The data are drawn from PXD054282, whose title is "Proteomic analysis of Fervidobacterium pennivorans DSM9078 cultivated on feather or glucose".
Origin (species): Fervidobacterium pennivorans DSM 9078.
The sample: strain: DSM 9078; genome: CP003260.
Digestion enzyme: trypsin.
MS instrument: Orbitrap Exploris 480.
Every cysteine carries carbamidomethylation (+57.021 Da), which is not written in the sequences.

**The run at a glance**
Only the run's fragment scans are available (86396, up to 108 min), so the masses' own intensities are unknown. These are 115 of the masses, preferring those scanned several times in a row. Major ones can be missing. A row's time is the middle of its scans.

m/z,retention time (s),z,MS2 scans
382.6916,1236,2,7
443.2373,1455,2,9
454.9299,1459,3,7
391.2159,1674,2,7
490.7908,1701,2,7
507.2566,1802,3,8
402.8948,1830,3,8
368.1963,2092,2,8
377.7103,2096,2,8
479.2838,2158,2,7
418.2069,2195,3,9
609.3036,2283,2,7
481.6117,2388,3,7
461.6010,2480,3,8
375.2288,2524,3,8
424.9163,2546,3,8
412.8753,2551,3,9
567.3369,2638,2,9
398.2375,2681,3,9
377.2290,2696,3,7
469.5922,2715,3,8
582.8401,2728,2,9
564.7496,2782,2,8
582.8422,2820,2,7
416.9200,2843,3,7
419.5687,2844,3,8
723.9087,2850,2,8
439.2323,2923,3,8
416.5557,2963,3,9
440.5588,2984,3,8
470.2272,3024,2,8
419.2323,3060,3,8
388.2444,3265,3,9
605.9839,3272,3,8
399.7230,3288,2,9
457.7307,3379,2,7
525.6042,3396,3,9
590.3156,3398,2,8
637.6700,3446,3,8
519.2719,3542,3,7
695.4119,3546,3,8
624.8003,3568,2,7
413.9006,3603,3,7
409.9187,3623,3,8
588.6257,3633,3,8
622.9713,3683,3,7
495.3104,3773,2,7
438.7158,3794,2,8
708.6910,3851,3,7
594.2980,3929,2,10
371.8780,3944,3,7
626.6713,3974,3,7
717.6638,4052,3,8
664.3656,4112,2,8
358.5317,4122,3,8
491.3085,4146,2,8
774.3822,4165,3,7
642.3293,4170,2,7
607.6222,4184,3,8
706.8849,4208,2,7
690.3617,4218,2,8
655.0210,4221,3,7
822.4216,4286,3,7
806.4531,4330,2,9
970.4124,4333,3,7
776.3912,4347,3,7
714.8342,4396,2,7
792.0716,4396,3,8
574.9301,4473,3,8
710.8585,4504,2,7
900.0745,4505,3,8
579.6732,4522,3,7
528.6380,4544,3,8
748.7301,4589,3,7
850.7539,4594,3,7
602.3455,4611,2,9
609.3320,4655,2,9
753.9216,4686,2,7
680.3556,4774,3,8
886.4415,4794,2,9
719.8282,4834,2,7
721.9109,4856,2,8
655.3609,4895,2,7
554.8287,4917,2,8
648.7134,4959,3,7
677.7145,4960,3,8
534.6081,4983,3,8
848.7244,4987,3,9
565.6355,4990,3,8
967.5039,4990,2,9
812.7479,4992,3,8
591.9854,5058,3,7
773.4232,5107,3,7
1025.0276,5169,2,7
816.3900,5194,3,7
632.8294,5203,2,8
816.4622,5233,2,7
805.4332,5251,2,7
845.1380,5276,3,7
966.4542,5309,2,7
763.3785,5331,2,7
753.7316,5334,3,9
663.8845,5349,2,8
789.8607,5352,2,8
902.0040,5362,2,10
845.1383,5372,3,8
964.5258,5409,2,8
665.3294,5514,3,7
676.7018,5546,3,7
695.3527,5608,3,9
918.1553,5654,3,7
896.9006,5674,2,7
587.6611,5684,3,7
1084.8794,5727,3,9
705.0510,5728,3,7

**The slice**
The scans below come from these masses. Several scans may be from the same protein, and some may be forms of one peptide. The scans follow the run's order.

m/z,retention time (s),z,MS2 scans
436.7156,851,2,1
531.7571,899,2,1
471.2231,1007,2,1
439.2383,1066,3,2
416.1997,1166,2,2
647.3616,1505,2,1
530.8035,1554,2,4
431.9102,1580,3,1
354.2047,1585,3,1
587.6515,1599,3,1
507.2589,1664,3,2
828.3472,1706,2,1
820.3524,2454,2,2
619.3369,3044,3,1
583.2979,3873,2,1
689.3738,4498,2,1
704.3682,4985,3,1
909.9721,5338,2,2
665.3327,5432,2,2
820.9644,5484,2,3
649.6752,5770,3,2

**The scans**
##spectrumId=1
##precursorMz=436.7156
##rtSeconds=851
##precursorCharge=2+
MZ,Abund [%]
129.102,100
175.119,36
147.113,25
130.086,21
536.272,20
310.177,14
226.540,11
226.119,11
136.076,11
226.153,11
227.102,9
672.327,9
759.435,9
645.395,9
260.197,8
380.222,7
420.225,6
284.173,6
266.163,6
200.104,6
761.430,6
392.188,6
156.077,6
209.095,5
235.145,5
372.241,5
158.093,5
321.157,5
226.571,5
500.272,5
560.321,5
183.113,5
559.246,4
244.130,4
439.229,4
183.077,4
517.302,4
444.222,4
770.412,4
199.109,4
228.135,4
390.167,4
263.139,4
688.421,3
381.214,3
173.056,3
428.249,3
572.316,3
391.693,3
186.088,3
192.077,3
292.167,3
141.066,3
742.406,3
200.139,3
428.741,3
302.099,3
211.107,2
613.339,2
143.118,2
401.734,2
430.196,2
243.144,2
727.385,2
Rank 1: unknown

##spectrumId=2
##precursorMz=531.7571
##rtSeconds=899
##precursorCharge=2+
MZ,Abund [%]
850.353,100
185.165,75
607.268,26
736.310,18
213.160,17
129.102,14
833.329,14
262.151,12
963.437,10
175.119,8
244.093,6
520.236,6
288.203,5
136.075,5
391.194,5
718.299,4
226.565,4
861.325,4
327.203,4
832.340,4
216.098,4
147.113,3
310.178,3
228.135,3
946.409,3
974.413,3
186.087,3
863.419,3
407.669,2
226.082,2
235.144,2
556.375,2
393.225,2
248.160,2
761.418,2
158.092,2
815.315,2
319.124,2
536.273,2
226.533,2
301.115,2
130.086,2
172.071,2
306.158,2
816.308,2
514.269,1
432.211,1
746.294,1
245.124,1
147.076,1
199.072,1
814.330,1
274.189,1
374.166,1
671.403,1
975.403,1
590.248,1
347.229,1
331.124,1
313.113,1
Rank 1: VINESEESR
Estimated confidence: 99%
Competing matches: nothing close
Annotation:
| m/z | ion |
|---|---|
| 175.12 | y(1) |
| 262.15 | y(2) |
| 391.19 | y(3) |
| 520.24 | y(4) |
| 607.27 | y(5) |
| 736.31 | y(6) |
| 850.35 | y(7) |
| 963.44 | y(8) |
| 213.16 | b(2) |
| 327.20 | b(3) |
| 158.09 | y(1)-17 |
| 245.12 | y(2)-17 |
| 374.17 | y(3)-17 |
| 718.30 | y(6)-18 |
| 832.34 | y(7)-18 |
| 833.33 | y(7)-17 |
| 946.41 | y(8)-17 |
| 310.18 | b(3)-17 |
| 185.17 | a(2) |
| 216.10 | internal NE-28 |
| 226.08 | internal NE-18 |
| 228.14 | internal IN |
| 244.09 | internal NE |
| 313.11 | internal NES-18 |
| 331.12 | internal NES |

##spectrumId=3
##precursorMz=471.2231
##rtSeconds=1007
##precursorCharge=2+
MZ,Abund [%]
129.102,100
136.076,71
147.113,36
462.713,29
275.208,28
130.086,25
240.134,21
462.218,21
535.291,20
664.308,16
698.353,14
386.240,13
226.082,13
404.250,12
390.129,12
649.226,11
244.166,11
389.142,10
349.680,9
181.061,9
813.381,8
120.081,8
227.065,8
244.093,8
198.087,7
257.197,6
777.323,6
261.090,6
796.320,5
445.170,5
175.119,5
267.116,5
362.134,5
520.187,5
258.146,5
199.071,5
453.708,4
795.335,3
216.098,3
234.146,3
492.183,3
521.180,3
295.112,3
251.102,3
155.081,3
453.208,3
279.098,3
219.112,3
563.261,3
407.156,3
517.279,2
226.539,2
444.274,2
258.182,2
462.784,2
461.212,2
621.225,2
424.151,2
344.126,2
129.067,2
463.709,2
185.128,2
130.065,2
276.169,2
Rank 1: no reliable match

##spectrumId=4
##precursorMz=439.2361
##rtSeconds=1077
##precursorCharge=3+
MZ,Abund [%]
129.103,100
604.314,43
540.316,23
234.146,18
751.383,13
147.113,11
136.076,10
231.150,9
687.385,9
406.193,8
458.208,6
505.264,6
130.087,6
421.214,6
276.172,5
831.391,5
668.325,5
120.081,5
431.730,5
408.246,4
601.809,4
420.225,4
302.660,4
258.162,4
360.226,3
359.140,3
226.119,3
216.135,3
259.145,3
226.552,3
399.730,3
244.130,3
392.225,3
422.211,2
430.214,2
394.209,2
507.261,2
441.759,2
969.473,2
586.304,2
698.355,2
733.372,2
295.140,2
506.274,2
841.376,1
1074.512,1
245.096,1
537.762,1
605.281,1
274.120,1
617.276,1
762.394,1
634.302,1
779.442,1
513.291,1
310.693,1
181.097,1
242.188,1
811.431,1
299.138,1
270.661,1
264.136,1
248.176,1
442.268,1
Rank 1: LKDKYYVGDSK
Estimated confidence: 99%
Competing matches: nothing close
Annotation:
| m/z | ion |
|---|---|
| 147.11 | y(1) |
| 234.15 | y(2) |
| 406.19 | y(4) |
| 505.26 | y(5) |
| 668.33 | y(6) |
| 831.39 | y(7) |
| 1074.51 | y(9) |
| 537.76 | y(9)^2 |
| 601.81 | y(10)^2 |
| 242.19 | b(2) |
| 811.43 | b(6) |
| 129.10 | y(1)-18 |
| 130.09 | y(1)-17 |
| 216.14 | y(2)-18 |
| 244.13 | y(5)-18^2 |
| 136.08 | immonium Y |

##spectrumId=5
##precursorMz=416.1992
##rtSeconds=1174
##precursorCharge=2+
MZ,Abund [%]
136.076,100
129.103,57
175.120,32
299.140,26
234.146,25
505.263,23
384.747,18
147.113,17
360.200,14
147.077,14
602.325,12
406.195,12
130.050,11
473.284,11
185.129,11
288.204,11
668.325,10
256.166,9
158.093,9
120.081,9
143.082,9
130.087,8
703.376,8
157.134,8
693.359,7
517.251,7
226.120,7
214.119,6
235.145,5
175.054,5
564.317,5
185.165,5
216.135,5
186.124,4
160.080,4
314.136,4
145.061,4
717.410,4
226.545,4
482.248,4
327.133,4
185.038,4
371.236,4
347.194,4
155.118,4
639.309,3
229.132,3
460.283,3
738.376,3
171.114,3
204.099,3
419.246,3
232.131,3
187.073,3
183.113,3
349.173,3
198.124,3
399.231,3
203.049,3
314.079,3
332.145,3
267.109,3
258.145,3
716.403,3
Compared with scan 4, the neutral mass is about 484.30 Da lighter. Shared peaks include that scan's y(1), y(2), y(4), y(5) and y(6). Shifted by that mass: scan 4's b(6) to 327.13 (b(2) here).
Rank 1: YYVGDSK
Estimated confidence: 99%
Competing matches: nothing close
Annotation:
| m/z | ion |
|---|---|
| 147.11 | y(1) |
| 234.15 | y(2) |
| 349.17 | y(3) |
| 406.20 | y(4) |
| 505.26 | y(5) |
| 668.33 | y(6) |
| 327.13 | b(2) |
| 129.10 | y(1)-18 |
| 130.09 | y(1)-17 |
| 216.14 | y(2)-18 |
| 332.15 | y(3)-17 |
| 299.14 | a(2) |
| 136.08 | immonium Y |

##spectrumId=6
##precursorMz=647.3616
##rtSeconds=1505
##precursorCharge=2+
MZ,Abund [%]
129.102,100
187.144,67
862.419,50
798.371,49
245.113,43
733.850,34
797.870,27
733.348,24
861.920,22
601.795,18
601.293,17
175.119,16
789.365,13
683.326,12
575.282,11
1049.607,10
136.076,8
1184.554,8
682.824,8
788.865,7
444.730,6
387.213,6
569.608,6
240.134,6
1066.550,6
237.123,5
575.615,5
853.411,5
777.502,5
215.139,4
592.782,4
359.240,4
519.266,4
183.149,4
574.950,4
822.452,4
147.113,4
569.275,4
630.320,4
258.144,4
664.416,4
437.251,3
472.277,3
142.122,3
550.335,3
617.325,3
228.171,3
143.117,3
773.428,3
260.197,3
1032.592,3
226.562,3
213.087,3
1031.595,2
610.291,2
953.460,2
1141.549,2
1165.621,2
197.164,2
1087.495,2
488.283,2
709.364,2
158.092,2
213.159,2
Rank 1: KLDISKDGVYR
Estimated confidence: 90%
Competing matches: nothing close
Annotation:
| m/z | ion |
|---|---|
| 175.12 | y(1) |
| 437.25 | y(3) |
| 1165.62 | y(10) |
| 158.09 | y(1)-17 |
| 136.08 | immonium Y |
Looks chimeric with: TIKETYPSEDREEIAR [z=3] - b(2) 215.14, y(3) 359.24, b(4) 472.28, y(4) 488.28, y(5) 617.33, y(6) 773.43

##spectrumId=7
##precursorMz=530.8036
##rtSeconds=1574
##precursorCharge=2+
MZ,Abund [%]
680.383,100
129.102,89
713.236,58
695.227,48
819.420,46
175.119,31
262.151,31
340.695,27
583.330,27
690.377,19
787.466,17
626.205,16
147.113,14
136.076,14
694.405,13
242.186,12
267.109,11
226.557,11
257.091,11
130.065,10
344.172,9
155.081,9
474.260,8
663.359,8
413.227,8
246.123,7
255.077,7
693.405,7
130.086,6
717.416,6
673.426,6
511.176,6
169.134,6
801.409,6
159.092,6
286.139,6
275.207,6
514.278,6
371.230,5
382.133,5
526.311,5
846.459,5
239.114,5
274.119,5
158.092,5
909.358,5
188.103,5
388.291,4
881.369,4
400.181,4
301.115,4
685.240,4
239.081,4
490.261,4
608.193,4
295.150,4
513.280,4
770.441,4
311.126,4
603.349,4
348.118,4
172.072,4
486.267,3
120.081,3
Rank 1: LKESLIDSR
Estimated confidence: 99%
Competing matches: nothing close
Annotation:
| m/z | ion |
|---|---|
| 175.12 | y(1) |
| 262.15 | y(2) |
| 490.26 | y(4) |
| 603.35 | y(5) |
| 690.38 | y(6) |
| 819.42 | y(7) |
| 474.26 | y(8)^2 |
| 242.19 | b(2) |
| 371.23 | b(3) |
| 158.09 | y(1)-17 |
| 801.41 | y(7)-18 |

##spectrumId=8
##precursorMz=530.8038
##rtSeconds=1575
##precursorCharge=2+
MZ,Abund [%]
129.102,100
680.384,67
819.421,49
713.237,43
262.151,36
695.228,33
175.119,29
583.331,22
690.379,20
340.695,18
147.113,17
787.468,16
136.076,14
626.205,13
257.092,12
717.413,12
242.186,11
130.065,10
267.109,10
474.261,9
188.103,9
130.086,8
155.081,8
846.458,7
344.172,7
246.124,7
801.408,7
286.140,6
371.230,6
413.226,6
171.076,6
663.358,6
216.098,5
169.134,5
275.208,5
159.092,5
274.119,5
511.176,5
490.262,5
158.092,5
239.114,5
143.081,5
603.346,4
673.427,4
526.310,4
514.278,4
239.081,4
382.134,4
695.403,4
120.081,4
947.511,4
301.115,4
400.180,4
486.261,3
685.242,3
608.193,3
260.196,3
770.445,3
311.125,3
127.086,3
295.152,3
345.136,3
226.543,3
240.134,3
Same precursor as scan 7 and at about the same time. Recurring here: scan 7's b(3), y(1), y(2), y(4), y(5), y(6), y(7) and y(8)^2.
Rank 1: LKESLIDSR
Estimated confidence: 99%
Competing matches: nothing close
Annotation:
| m/z | ion |
|---|---|
| 175.12 | y(1) |
| 262.15 | y(2) |
| 490.26 | y(4) |
| 603.35 | y(5) |
| 690.38 | y(6) |
| 819.42 | y(7) |
| 947.51 | y(8) |
| 474.26 | y(8)^2 |
| 242.19 | b(2) |
| 371.23 | b(3) |
| 158.09 | y(1)-17 |
| 801.41 | y(7)-18 |

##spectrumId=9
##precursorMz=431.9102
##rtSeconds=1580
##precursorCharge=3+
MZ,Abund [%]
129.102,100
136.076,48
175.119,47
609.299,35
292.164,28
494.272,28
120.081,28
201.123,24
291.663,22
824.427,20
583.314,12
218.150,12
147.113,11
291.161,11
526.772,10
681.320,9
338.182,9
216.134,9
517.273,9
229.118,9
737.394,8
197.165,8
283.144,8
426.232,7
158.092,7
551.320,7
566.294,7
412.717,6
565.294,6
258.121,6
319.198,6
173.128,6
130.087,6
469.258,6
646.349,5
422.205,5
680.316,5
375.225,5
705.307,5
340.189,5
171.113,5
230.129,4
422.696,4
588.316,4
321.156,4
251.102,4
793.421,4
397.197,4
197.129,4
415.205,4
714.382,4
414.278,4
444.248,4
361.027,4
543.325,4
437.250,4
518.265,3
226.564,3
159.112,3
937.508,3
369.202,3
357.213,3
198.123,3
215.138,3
Rank 1: KLDISKDGVYR
Estimated confidence: 99%
Competing matches: nothing close
Annotation:
| m/z | ion |
|---|---|
| 175.12 | y(1) |
| 338.18 | y(2) |
| 437.25 | y(3) |
| 494.27 | y(4) |
| 609.30 | y(5) |
| 737.39 | y(6) |
| 369.20 | y(6)^2 |
| 824.43 | y(7) |
| 412.72 | y(7)^2 |
| 937.51 | y(8) |
| 469.26 | y(8)^2 |
| 526.77 | y(9)^2 |
| 583.31 | y(10)^2 |
| 357.21 | b(3) |
| 158.09 | y(1)-17 |
| 321.16 | y(2)-17 |
| 340.19 | b(3)-17 |
| 426.23 | precursor-17^3 |
| 444.25 | internal DISK |
| 136.08 | immonium Y |

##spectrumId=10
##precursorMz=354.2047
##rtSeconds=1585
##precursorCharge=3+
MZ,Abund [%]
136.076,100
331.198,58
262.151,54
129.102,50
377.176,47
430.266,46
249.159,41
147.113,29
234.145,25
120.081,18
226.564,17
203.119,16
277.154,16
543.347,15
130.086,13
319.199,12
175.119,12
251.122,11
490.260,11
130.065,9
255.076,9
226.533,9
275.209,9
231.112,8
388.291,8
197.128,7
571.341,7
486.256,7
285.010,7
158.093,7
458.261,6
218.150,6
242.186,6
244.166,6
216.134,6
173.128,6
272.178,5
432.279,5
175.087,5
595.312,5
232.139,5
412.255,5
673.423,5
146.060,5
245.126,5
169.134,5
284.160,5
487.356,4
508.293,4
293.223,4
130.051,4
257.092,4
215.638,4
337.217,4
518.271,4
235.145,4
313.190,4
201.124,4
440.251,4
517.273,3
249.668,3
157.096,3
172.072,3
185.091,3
The same neutral mass as scan 7, in a different charge state and at about the same time. The peaks in common include scan 7's b(2), y(1), y(2) and y(4).
Rank 1: LKESLIDSR
Estimated confidence: 99%
Competing matches: nothing close
Annotation:
| m/z | ion |
|---|---|
| 175.12 | y(1) |
| 262.15 | y(2) |
| 377.18 | y(3) |
| 490.26 | y(4) |
| 242.19 | b(2) |
| 458.26 | b(4) |
| 571.34 | b(5) |
| 158.09 | y(1)-17 |
| 245.13 | y(2)-17 |
| 440.25 | b(4)-18 |
| 430.27 | a(4) |
| 543.35 | a(5) |

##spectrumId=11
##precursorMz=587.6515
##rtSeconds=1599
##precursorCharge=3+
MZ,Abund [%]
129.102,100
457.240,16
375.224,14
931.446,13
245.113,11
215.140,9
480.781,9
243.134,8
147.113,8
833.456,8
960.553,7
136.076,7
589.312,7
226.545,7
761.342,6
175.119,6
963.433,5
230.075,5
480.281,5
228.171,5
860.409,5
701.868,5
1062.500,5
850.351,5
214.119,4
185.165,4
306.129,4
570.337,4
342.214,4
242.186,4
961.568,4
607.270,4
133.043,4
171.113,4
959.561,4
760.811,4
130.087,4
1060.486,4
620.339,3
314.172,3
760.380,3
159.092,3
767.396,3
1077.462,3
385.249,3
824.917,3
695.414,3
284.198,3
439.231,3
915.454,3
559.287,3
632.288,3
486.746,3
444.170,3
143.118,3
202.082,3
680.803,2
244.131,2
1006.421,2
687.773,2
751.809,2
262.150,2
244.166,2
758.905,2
Compared with scan 2, the neutral mass is about 698.43 Da heavier. Recurring here: that scan's y(1), y(2), y(5), y(7) and y(8).
Rank 1: IKESLKVINESEESR
Estimated confidence: 90%
Competing matches: nothing close
Annotation:
| m/z | ion |
|---|---|
| 175.12 | y(1) |
| 262.15 | y(2) |
| 607.27 | y(5) |
| 850.35 | y(7) |
| 963.43 | y(8) |
| 1062.50 | y(9) |
| 760.38 | y(13)^2 |
| 242.19 | b(2) |

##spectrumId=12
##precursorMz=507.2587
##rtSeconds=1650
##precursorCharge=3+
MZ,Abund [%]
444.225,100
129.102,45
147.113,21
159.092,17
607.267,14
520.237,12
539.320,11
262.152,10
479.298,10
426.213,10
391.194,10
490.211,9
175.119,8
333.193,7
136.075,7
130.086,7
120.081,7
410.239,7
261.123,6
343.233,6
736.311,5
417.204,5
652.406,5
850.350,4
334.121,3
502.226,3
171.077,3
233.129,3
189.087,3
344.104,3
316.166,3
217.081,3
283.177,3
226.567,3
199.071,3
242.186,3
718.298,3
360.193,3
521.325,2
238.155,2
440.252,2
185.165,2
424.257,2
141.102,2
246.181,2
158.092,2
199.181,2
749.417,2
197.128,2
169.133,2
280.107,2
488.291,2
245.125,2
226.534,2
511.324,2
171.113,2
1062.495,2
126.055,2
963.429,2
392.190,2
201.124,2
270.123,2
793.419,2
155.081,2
Compared with scan 11, this peptide measures about 241.18 Da lighter. Recurring here: scan 11's y(1), y(2), y(5), y(7), y(8) and y(9).
Rank 1: ESLKVINESEESR
Estimated confidence: 99%
Competing matches: nothing close
Annotation:
| m/z | ion |
|---|---|
| 175.12 | y(1) |
| 262.15 | y(2) |
| 391.19 | y(3) |
| 520.24 | y(4) |
| 607.27 | y(5) |
| 736.31 | y(6) |
| 850.35 | y(7) |
| 963.43 | y(8) |
| 1062.50 | y(9) |
| 217.08 | b(2) |
| 158.09 | y(1)-17 |
| 245.13 | y(2)-17 |
| 502.23 | y(4)-18 |
| 718.30 | y(6)-18 |
| 199.07 | b(2)-18 |
| 440.25 | b(4)-18 |
| 539.32 | b(5)-18 |
| 652.41 | b(6)-18 |
| 189.09 | a(2) |

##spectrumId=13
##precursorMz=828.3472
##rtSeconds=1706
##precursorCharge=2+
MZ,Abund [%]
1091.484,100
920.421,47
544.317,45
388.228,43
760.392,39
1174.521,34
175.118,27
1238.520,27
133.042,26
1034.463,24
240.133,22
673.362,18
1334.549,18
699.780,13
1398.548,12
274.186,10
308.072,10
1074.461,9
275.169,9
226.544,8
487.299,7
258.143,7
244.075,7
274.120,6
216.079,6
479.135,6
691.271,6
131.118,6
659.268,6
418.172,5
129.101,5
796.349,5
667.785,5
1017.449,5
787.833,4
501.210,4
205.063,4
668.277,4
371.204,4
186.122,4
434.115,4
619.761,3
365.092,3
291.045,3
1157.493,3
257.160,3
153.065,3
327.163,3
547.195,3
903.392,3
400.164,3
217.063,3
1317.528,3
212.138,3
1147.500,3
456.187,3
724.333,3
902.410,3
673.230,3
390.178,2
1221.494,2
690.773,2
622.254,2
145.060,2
Rank 1: GSLCM(ox)GNCSEGVNVR
Estimated confidence: 99%
Competing matches: nothing close
Annotation:
| m/z | ion |
|---|---|
| 175.12 | y(1) |
| 274.19 | y(2) |
| 388.23 | y(3) |
| 487.30 | y(4) |
| 544.32 | y(5) |
| 673.36 | y(6) |
| 760.39 | y(7) |
| 920.42 | y(8) |
| 1034.46 | y(9) |
| 1091.48 | y(10) |
| 1238.52 | y(11) |
| 619.76 | y(11)^2 |
| 1398.55 | y(12) |
| 699.78 | y(12)^2 |
| 145.06 | b(2) |
| 258.14 | b(3) |
| 418.17 | b(4) |
| 257.16 | y(2)-17 |
| 371.20 | y(3)-17 |
| 902.41 | y(8)-18 |
| 903.39 | y(8)-17 |
| 1074.46 | y(10)-17 |
| 1174.52 | y(11)-64 |
| 1221.49 | y(11)-17 |
| 1334.55 | y(12)-64 |
| 690.77 | y(12)-18^2 |
| 691.27 | y(12)-17^2 |
| 240.13 | b(3)-18 |
| 400.16 | b(4)-18 |
| 501.21 | b(5)-64 |
| 547.20 | b(5)-18 |
| 390.18 | a(4) |
| 796.35 | precursor-64^2 |
| 205.06 | internal M(ox)G |
| 274.12 | internal LC |
| 308.07 | internal CM(ox) |
| 365.09 | internal CM(ox)G |
| 479.14 | internal CM(ox)GN |
| 133.04 | immonium C(cam) |

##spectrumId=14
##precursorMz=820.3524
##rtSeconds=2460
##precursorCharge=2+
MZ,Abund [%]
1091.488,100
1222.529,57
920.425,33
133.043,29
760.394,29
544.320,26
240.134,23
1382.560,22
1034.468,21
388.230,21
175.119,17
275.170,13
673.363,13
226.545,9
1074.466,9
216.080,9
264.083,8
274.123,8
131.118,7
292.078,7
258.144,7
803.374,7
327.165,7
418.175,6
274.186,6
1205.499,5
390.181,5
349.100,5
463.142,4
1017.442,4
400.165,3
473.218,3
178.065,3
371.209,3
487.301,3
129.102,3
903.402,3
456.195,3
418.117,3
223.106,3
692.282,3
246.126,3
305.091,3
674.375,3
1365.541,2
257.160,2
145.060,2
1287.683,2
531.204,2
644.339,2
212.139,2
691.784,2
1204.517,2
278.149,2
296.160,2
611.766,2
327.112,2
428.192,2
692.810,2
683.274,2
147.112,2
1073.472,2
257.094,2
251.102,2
Relative to scan 13, this peptide measures about 15.99 Da lighter. Shared peaks include that scan's y(3), y(4), y(5), y(6), y(7), y(8), y(9) and y(10). Shifted by that mass, divided by the ion's charge: that scan's y(11) to 1222.53, y(11)^2 to 611.77, y(12) to 1382.56, y(12)^2 to 691.78.
Rank 1: GSLCMGNCSEGVNVR
Estimated confidence: 99%
Competing matches: nothing close
Annotation:
| m/z | ion |
|---|---|
| 175.12 | y(1) |
| 274.19 | y(2) |
| 388.23 | y(3) |
| 487.30 | y(4) |
| 544.32 | y(5) |
| 673.36 | y(6) |
| 760.39 | y(7) |
| 920.43 | y(8) |
| 1034.47 | y(9) |
| 1091.49 | y(10) |
| 1222.53 | y(11) |
| 611.77 | y(11)^2 |
| 1382.56 | y(12) |
| 691.78 | y(12)^2 |
| 145.06 | b(2) |
| 258.14 | b(3) |
| 418.18 | b(4) |
| 257.16 | y(2)-17 |
| 903.40 | y(8)-17 |
| 1017.44 | y(9)-17 |
| 1073.47 | y(10)-18 |
| 1074.47 | y(10)-17 |
| 1204.52 | y(11)-18 |
| 1205.50 | y(11)-17 |
| 1365.54 | y(12)-17 |
| 683.27 | y(12)-17^2 |
| 240.13 | b(3)-18 |
| 400.17 | b(4)-18 |
| 531.20 | b(5)-18 |
| 390.18 | a(4) |
| 246.13 | internal LC-28 |
| 264.08 | internal CM-28 |
| 274.12 | internal LC |
| 292.08 | internal CM |
| 349.10 | internal CMG |
| 463.14 | internal CMGN |
| 133.04 | immonium C(cam) |
| 692.28 | y(12)^2 iso1 |

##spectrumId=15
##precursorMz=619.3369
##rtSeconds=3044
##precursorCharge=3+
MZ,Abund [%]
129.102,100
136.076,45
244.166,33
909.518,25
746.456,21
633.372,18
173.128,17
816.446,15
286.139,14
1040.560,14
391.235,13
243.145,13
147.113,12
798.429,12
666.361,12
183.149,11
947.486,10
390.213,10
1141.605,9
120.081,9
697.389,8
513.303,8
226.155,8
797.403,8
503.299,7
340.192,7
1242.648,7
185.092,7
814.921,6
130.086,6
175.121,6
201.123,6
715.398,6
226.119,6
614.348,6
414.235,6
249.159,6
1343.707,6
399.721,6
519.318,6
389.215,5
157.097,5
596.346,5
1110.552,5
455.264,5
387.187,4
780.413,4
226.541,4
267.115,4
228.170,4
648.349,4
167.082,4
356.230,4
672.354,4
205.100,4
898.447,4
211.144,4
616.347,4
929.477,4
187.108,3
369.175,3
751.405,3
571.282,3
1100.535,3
Rank 1: KVADVTTTMYINKFPK
Estimated confidence: 99%
Competing matches: nothing close
Annotation:
| m/z | ion |
|---|---|
| 147.11 | y(1) |
| 244.17 | y(2) |
| 391.24 | y(3) |
| 633.37 | y(5) |
| 746.46 | y(6) |
| 909.52 | y(7) |
| 455.26 | y(7)^2 |
| 1040.56 | y(8) |
| 1141.61 | y(9) |
| 1242.65 | y(10) |
| 1343.71 | y(11) |
| 672.35 | y(11)^2 |
| 814.92 | y(14)^2 |
| 228.17 | b(2) |
| 414.24 | b(4) |
| 513.30 | b(5) |
| 614.35 | b(6) |
| 715.40 | b(7) |
| 816.45 | b(8) |
| 947.49 | b(9) |
| 1110.55 | b(10) |
| 129.10 | y(1)-18 |
| 130.09 | y(1)-17 |
| 226.16 | y(2)-18 |
| 616.35 | y(5)-17 |
| 211.14 | b(2)-17 |
| 697.39 | b(7)-18 |
| 798.43 | b(8)-18 |
| 399.72 | b(8)-18^2 |
| 929.48 | b(9)-18 |
| 173.13 | internal VT-28 |
| 201.12 | internal VT |
| 243.15 | internal NK |
| 286.14 | internal VAD |
| 356.23 | internal INK |
| 387.19 | internal ADVT |
| 390.21 | internal NKF |
| 503.30 | internal INKF |
| 120.08 | immonium F |
| 136.08 | immonium Y |

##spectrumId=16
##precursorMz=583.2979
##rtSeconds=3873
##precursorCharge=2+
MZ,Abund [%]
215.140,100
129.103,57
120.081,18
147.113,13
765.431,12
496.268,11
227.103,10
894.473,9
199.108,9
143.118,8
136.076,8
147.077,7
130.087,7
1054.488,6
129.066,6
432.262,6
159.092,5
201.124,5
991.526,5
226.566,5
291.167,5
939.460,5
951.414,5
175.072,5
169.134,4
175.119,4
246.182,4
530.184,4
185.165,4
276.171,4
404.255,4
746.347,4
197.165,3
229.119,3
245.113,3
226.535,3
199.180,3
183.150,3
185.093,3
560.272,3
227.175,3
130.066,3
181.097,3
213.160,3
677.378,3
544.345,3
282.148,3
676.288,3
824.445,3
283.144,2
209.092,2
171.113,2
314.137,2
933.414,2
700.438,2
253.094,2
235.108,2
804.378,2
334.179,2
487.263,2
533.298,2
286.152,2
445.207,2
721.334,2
Rank 1: SSPESFVWVK
Estimated confidence: 99%
Competing matches: nothing close
Annotation:
| m/z | ion |
|---|---|
| 147.11 | y(1) |
| 246.18 | y(2) |
| 432.26 | y(3) |
| 765.43 | y(6) |
| 894.47 | y(7) |
| 991.53 | y(8) |
| 496.27 | y(8)^2 |
| 175.07 | b(2) |
| 129.10 | y(1)-18 |
| 130.09 | y(1)-17 |
| 487.26 | y(8)-18^2 |
| 147.08 | a(2) |
| 314.14 | internal SPE |
| 334.18 | internal SFV |
| 560.27 | internal PESFV |
| 746.35 | internal PESFVW |
| 120.08 | immonium F |
| 159.09 | immonium W |

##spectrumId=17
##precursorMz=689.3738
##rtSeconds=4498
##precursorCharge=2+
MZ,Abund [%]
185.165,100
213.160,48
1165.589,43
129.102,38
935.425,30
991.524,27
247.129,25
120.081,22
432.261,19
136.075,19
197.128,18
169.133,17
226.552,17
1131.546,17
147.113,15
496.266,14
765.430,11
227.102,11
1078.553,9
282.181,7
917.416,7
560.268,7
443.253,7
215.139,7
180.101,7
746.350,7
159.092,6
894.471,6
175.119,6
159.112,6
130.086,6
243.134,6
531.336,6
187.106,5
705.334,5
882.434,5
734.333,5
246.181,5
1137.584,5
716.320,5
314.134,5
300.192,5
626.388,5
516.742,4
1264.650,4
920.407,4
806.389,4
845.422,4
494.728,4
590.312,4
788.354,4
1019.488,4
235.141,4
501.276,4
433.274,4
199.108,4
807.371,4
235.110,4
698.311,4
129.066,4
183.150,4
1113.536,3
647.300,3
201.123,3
Against scan 16, the neutral mass is about 212.15 Da heavier. Shared peaks include that scan's y(1), y(2), y(3), y(6), y(7), y(8) and y(8)^2.
Rank 1: IVSSPESFVWVK
Estimated confidence: 99%
Competing matches: nothing close
Annotation:
| m/z | ion |
|---|---|
| 147.11 | y(1) |
| 246.18 | y(2) |
| 432.26 | y(3) |
| 765.43 | y(6) |
| 894.47 | y(7) |
| 991.52 | y(8) |
| 496.27 | y(8)^2 |
| 1078.55 | y(9) |
| 1165.59 | y(10) |
| 1264.65 | y(11) |
| 213.16 | b(2) |
| 300.19 | b(3) |
| 129.10 | y(1)-18 |
| 130.09 | y(1)-17 |
| 282.18 | b(3)-18 |
| 185.17 | a(2) |
| 159.11 | internal VS-28 |
| 187.11 | internal VS |
| 199.11 | internal PE-28 |
| 227.10 | internal PE |
| 235.11 | internal SF |
| 314.13 | internal SPE |
| 560.27 | internal PESFV |
| 746.35 | internal PESFVW |
| 120.08 | immonium F |
| 159.09 | immonium W |

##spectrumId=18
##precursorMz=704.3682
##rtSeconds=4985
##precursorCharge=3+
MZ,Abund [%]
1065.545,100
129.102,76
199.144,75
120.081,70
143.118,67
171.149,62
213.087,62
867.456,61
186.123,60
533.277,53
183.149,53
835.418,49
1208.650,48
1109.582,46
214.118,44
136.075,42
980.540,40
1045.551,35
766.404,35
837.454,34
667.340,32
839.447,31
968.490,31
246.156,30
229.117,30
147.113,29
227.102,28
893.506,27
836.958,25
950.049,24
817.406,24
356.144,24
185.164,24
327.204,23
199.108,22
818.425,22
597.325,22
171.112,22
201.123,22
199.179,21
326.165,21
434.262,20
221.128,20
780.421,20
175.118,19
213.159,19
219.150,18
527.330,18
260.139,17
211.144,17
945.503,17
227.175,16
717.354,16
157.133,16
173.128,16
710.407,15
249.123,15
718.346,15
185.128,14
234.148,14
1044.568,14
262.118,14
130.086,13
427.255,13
Rank 1: YKLVDDTPLPEELYSLSK at M+1
Estimated confidence: 99%
Competing matches: nothing close
Annotation:
| m/z | ion |
|---|---|
| 147.11 | y(1) |
| 234.15 | y(2) |
| 434.26 | y(4) |
| 597.33 | y(5) |
| 710.41 | y(6) |
| 839.45 | y(7) |
| 968.49 | y(8) |
| 1065.55 | y(9) |
| 533.28 | y(9)^2 |
| 835.42 | b(7) |
| 1045.55 | b(9) |
| 129.10 | y(1)-18 |
| 130.09 | y(1)-17 |
| 717.35 | b(6)-17 |
| 817.41 | b(7)-18 |
| 356.14 | internal PEE |
| 136.08 | immonium Y |

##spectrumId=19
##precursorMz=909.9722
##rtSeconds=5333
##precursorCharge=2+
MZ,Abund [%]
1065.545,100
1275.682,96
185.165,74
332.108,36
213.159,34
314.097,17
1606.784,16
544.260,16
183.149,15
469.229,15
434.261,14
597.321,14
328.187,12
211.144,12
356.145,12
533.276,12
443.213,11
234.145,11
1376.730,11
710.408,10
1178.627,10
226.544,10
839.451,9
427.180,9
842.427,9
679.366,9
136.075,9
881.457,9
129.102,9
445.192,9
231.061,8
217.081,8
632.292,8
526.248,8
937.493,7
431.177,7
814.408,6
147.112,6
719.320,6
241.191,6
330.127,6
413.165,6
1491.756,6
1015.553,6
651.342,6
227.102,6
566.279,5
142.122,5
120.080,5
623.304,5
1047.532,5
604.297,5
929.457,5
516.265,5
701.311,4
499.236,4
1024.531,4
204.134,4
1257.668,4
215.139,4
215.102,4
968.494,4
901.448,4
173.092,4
Rank 1: LVDDTPLPEELYSLSK
Estimated confidence: 99%
Competing matches: nothing close
Annotation:
| m/z | ion |
|---|---|
| 147.11 | y(1) |
| 234.15 | y(2) |
| 434.26 | y(4) |
| 597.32 | y(5) |
| 710.41 | y(6) |
| 839.45 | y(7) |
| 968.49 | y(8) |
| 1065.55 | y(9) |
| 533.28 | y(9)^2 |
| 1178.63 | y(10) |
| 1275.68 | y(11) |
| 1376.73 | y(12) |
| 1491.76 | y(13) |
| 1606.78 | y(14) |
| 213.16 | b(2) |
| 328.19 | b(3) |
| 443.21 | b(4) |
| 544.26 | b(5) |
| 129.10 | y(1)-18 |
| 1047.53 | y(9)-18 |
| 1257.67 | y(11)-18 |
| 526.25 | b(5)-18 |
| 623.30 | b(6)-18 |
| 185.17 | a(2) |
| 516.27 | a(5) |
| 183.15 | internal PL-28 |
| 211.14 | internal PL |
| 215.10 | internal VD |
| 217.08 | internal DT |
| 227.10 | internal PE |
| 231.06 | internal DD |
| 314.10 | internal DDT-18 |
| 330.13 | internal VDD |
| 332.11 | internal DDT |
| 356.15 | internal PEE |
| 431.18 | internal VDDT |
| 469.23 | internal LPEE |
| 566.28 | internal PLPEE |
| 632.29 | internal PEELY |
| 679.37 | internal PLPEEL |
| 719.32 | internal PEELYS |
| 136.08 | immonium Y |

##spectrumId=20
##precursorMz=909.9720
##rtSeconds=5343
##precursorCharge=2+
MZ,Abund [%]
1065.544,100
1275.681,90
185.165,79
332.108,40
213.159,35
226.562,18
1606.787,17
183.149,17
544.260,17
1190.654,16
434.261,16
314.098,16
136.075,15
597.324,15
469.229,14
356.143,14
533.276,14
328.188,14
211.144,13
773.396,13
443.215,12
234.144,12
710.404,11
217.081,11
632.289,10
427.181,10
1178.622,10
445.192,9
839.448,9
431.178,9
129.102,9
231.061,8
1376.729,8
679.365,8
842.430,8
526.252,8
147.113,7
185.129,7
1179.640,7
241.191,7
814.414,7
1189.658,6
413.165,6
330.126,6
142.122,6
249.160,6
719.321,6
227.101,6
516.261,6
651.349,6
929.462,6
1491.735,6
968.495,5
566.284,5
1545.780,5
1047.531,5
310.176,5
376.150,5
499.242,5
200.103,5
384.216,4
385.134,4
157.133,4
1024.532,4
Same precursor as scan 19 and at about the same time. The peaks in common include that scan's y(7), y(8), y(9), y(9)^2, y(10), y(11), y(12) and y(14).
Rank 1: LVDDTPLPEELYSLSK
Estimated confidence: 99%
Competing matches: nothing close
Annotation:
| m/z | ion |
|---|---|
| 147.11 | y(1) |
| 234.14 | y(2) |
| 434.26 | y(4) |
| 597.32 | y(5) |
| 710.40 | y(6) |
| 839.45 | y(7) |
| 968.50 | y(8) |
| 1065.54 | y(9) |
| 533.28 | y(9)^2 |
| 1178.62 | y(10) |
| 1275.68 | y(11) |
| 1376.73 | y(12) |
| 1606.79 | y(14) |
| 213.16 | b(2) |
| 328.19 | b(3) |
| 443.22 | b(4) |
| 544.26 | b(5) |
| 129.10 | y(1)-18 |
| 1047.53 | y(9)-18 |
| 310.18 | b(3)-18 |
| 526.25 | b(5)-18 |
| 185.17 | a(2) |
| 183.15 | internal PL-28 |
| 211.14 | internal PL |
| 217.08 | internal DT |
| 227.10 | internal PE |
| 231.06 | internal DD |
| 314.10 | internal DDT-18 |
| 332.11 | internal DDT |
| 356.14 | internal PEE |
| 431.18 | internal VDDT |
| 469.23 | internal LPEE |
| 566.28 | internal PLPEE |
| 632.29 | internal PEELY |
| 679.37 | internal PLPEEL |
| 719.32 | internal PEELYS |
| 136.08 | immonium Y |

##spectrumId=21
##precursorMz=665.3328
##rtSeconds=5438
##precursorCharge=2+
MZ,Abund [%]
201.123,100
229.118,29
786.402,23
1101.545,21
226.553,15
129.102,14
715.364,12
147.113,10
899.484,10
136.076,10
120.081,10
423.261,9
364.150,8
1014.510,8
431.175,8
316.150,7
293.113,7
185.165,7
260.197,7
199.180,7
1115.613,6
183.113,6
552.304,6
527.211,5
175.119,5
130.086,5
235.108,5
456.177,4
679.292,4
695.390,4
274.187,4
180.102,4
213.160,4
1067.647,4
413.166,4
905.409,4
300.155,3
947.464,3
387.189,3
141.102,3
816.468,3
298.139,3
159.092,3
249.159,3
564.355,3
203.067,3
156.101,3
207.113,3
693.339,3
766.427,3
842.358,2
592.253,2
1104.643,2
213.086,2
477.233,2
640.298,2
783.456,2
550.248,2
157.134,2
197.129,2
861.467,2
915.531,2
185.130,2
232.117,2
Rank 1: DLSDIAYEYIK
Estimated confidence: 99%
Competing matches: nothing close
Annotation:
| m/z | ion |
|---|---|
| 147.11 | y(1) |
| 260.20 | y(2) |
| 423.26 | y(3) |
| 552.30 | y(4) |
| 715.36 | y(5) |
| 786.40 | y(6) |
| 899.48 | y(7) |
| 1014.51 | y(8) |
| 1101.55 | y(9) |
| 229.12 | b(2) |
| 316.15 | b(3) |
| 431.18 | b(4) |
| 129.10 | y(1)-18 |
| 130.09 | y(1)-17 |
| 298.14 | b(3)-18 |
| 413.17 | b(4)-18 |
| 201.12 | a(2) |
| 157.13 | internal IA-28 |
| 185.13 | internal IA |
| 203.07 | internal SD |
| 207.11 | internal AY-28 |
| 235.11 | internal AY |
| 293.11 | internal YE |
| 300.16 | internal DIA |
| 364.15 | internal AYE |
| 387.19 | internal SDIA |
| 456.18 | internal YEY |
| 477.23 | internal IAYE |
| 527.21 | internal AYEY |
| 136.08 | immonium Y |

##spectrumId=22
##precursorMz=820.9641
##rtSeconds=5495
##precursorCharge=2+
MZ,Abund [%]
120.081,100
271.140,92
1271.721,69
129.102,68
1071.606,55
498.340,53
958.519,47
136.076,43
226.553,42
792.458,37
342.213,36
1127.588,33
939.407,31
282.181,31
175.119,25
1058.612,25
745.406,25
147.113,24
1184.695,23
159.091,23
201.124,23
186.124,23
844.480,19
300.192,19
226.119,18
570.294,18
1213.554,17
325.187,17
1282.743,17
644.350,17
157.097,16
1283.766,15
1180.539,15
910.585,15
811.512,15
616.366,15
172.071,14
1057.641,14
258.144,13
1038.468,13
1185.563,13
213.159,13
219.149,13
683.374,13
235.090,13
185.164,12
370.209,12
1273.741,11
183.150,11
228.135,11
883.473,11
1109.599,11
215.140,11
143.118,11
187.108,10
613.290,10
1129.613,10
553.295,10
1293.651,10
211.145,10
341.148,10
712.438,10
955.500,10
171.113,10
Rank 1: VGNVSLLNVENLIEK
Estimated confidence: 99%
Competing matches: nothing close
Annotation:
| m/z | ion |
|---|---|
| 147.11 | y(1) |
| 616.37 | y(5) |
| 745.41 | y(6) |
| 844.48 | y(7) |
| 958.52 | y(8) |
| 1071.61 | y(9) |
| 1184.70 | y(10) |
| 1271.72 | y(11) |
| 157.10 | b(2) |
| 271.14 | b(3) |
| 370.21 | b(4) |
| 258.14 | y(2)-18 |
| 553.30 | b(6)-17 |
| 129.10 | a(2) |
| 342.21 | a(4) |
| 282.18 | internal VSL-18 |
| 300.19 | internal VSL |

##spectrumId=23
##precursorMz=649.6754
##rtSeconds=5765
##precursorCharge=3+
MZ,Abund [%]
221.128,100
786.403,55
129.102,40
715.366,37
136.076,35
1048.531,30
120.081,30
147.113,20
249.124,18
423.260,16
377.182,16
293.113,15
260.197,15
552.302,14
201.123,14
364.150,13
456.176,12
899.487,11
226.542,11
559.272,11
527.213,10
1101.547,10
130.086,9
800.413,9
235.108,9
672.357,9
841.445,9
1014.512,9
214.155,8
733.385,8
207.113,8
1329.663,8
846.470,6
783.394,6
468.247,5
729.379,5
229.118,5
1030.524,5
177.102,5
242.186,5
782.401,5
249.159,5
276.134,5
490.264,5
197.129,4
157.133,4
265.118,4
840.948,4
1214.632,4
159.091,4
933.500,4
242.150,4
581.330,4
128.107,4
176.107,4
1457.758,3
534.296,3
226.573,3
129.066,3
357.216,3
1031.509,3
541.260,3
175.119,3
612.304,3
Relative to scan 21, this peptide measures about 617.35 Da heavier. Recurring here: that scan's y(2), y(3), y(4), y(5), y(6), y(7), y(8) and y(9). Moved by the same mass: scan 21's b(2) to 846.47 (b(7) here), b(3) to 933.50 (b(8) here), b(4) to 1048.53 (b(9) here).
Rank 1: TFQIKDLSDIAYEYIK
Estimated confidence: 99%
Competing matches: nothing close
Annotation:
| m/z | ion |
|---|---|
| 147.11 | y(1) |
| 260.20 | y(2) |
| 423.26 | y(3) |
| 552.30 | y(4) |
| 715.37 | y(5) |
| 786.40 | y(6) |
| 899.49 | y(7) |
| 1014.51 | y(8) |
| 1101.55 | y(9) |
| 1214.63 | y(10) |
| 1329.66 | y(11) |
| 1457.76 | y(12) |
| 729.38 | y(12)^2 |
| 249.12 | b(2) |
| 377.18 | b(3) |
| 490.26 | b(4) |
| 733.39 | b(6) |
| 846.47 | b(7) |
| 933.50 | b(8) |
| 1048.53 | b(9) |
| 129.10 | y(1)-18 |
| 130.09 | y(1)-17 |
| 242.19 | y(2)-18 |
| 534.30 | y(4)-18 |
| 840.95 | y(14)-18^2 |
| 841.45 | y(14)-17^2 |
| 1030.52 | b(9)-18 |
| 1031.51 | b(9)-17 |
| 221.13 | a(2) |
| 201.12 | internal LS |
| 207.11 | internal AY-28 |
| 214.16 | internal QI-28 |
| 229.12 | internal DL |
| 235.11 | internal AY |
| 242.15 | internal QI |
| 265.12 | internal YE-28 |
| 276.13 | internal FQ |
| 293.11 | internal YE |
| 357.22 | internal IKD |
| 364.15 | internal AYE |
| 456.18 | internal YEY |
| 527.21 | internal AYEY |
| 120.08 | immonium F |
| 136.08 | immonium Y |

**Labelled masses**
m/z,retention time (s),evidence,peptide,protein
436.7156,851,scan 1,unlabelled,-
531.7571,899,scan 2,VINESEESR,NADH:ubiquinone oxidoreductase 24 kD subunit (H9UBS7)
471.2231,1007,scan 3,unlabelled,-
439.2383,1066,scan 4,LKDKYYVGDSK,Uncharacterized protein (H9UC21)
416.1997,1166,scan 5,YYVGDSK,Uncharacterized protein (H9UC21)
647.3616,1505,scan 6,KLDISKDGVYR,Uncharacterized protein (H9UC21)
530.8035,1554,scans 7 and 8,LKESLIDSR,NADH:ubiquinone oxidoreductase 24 kD subunit (H9UBS7)
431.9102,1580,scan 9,KLDISKDGVYR,Uncharacterized protein (H9UC21)
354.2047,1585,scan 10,LKESLIDSR,NADH:ubiquinone oxidoreductase 24 kD subunit (H9UBS7)
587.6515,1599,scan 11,IKESLKVINESEESR,NADH:ubiquinone oxidoreductase 24 kD subunit (H9UBS7)
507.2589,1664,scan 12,ESLKVINESEESR,NADH:ubiquinone oxidoreductase 24 kD subunit (H9UBS7)
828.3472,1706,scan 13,GSLCM(ox)GNCSEGVNVR,NADH:ubiquinone oxidoreductase 24 kD subunit (H9UBS7)
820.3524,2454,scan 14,GSLCMGNCSEGVNVR,NADH:ubiquinone oxidoreductase 24 kD subunit (H9UBS7)
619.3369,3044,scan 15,KVADVTTTMYINKFPK,Uncharacterized protein (H9UC21)
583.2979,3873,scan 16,SSPESFVWVK,Uncharacterized protein (H9UC21)
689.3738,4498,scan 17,IVSSPESFVWVK,Uncharacterized protein (H9UC21)
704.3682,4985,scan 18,YKLVDDTPLPEELYSLSK at M+1,Uncharacterized protein (H9UC21)
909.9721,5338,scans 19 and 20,LVDDTPLPEELYSLSK,Uncharacterized protein (H9UC21)
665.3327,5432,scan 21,DLSDIAYEYIK,Uncharacterized protein (H9UC21)
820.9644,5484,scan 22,VGNVSLLNVENLIEK,NADH:ubiquinone oxidoreductase 24 kD subunit (H9UBS7)
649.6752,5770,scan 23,TFQIKDLSDIAYEYIK,Uncharacterized protein (H9UC21)

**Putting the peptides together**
- Scans 2, 7, 8, 10, 11, 12, 13, 14 and 22: 6 peptides of NADH:ubiquinone oxidoreductase 24 kD subunit (Ferpe_0856, H9UBS7). These scans cover residues 33-41, 46-60 and 66-95 of its 95 residues.
- Scans 4, 5, 6, 9, 15, 16, 17, 18, 19, 20, 21 and 23: 10 peptides of Uncharacterized protein (Ferpe_0954, H9UC21). These scans cover residues 62-84, 89-104, 107-117, 140-155 and 166-183 of its 247 residues.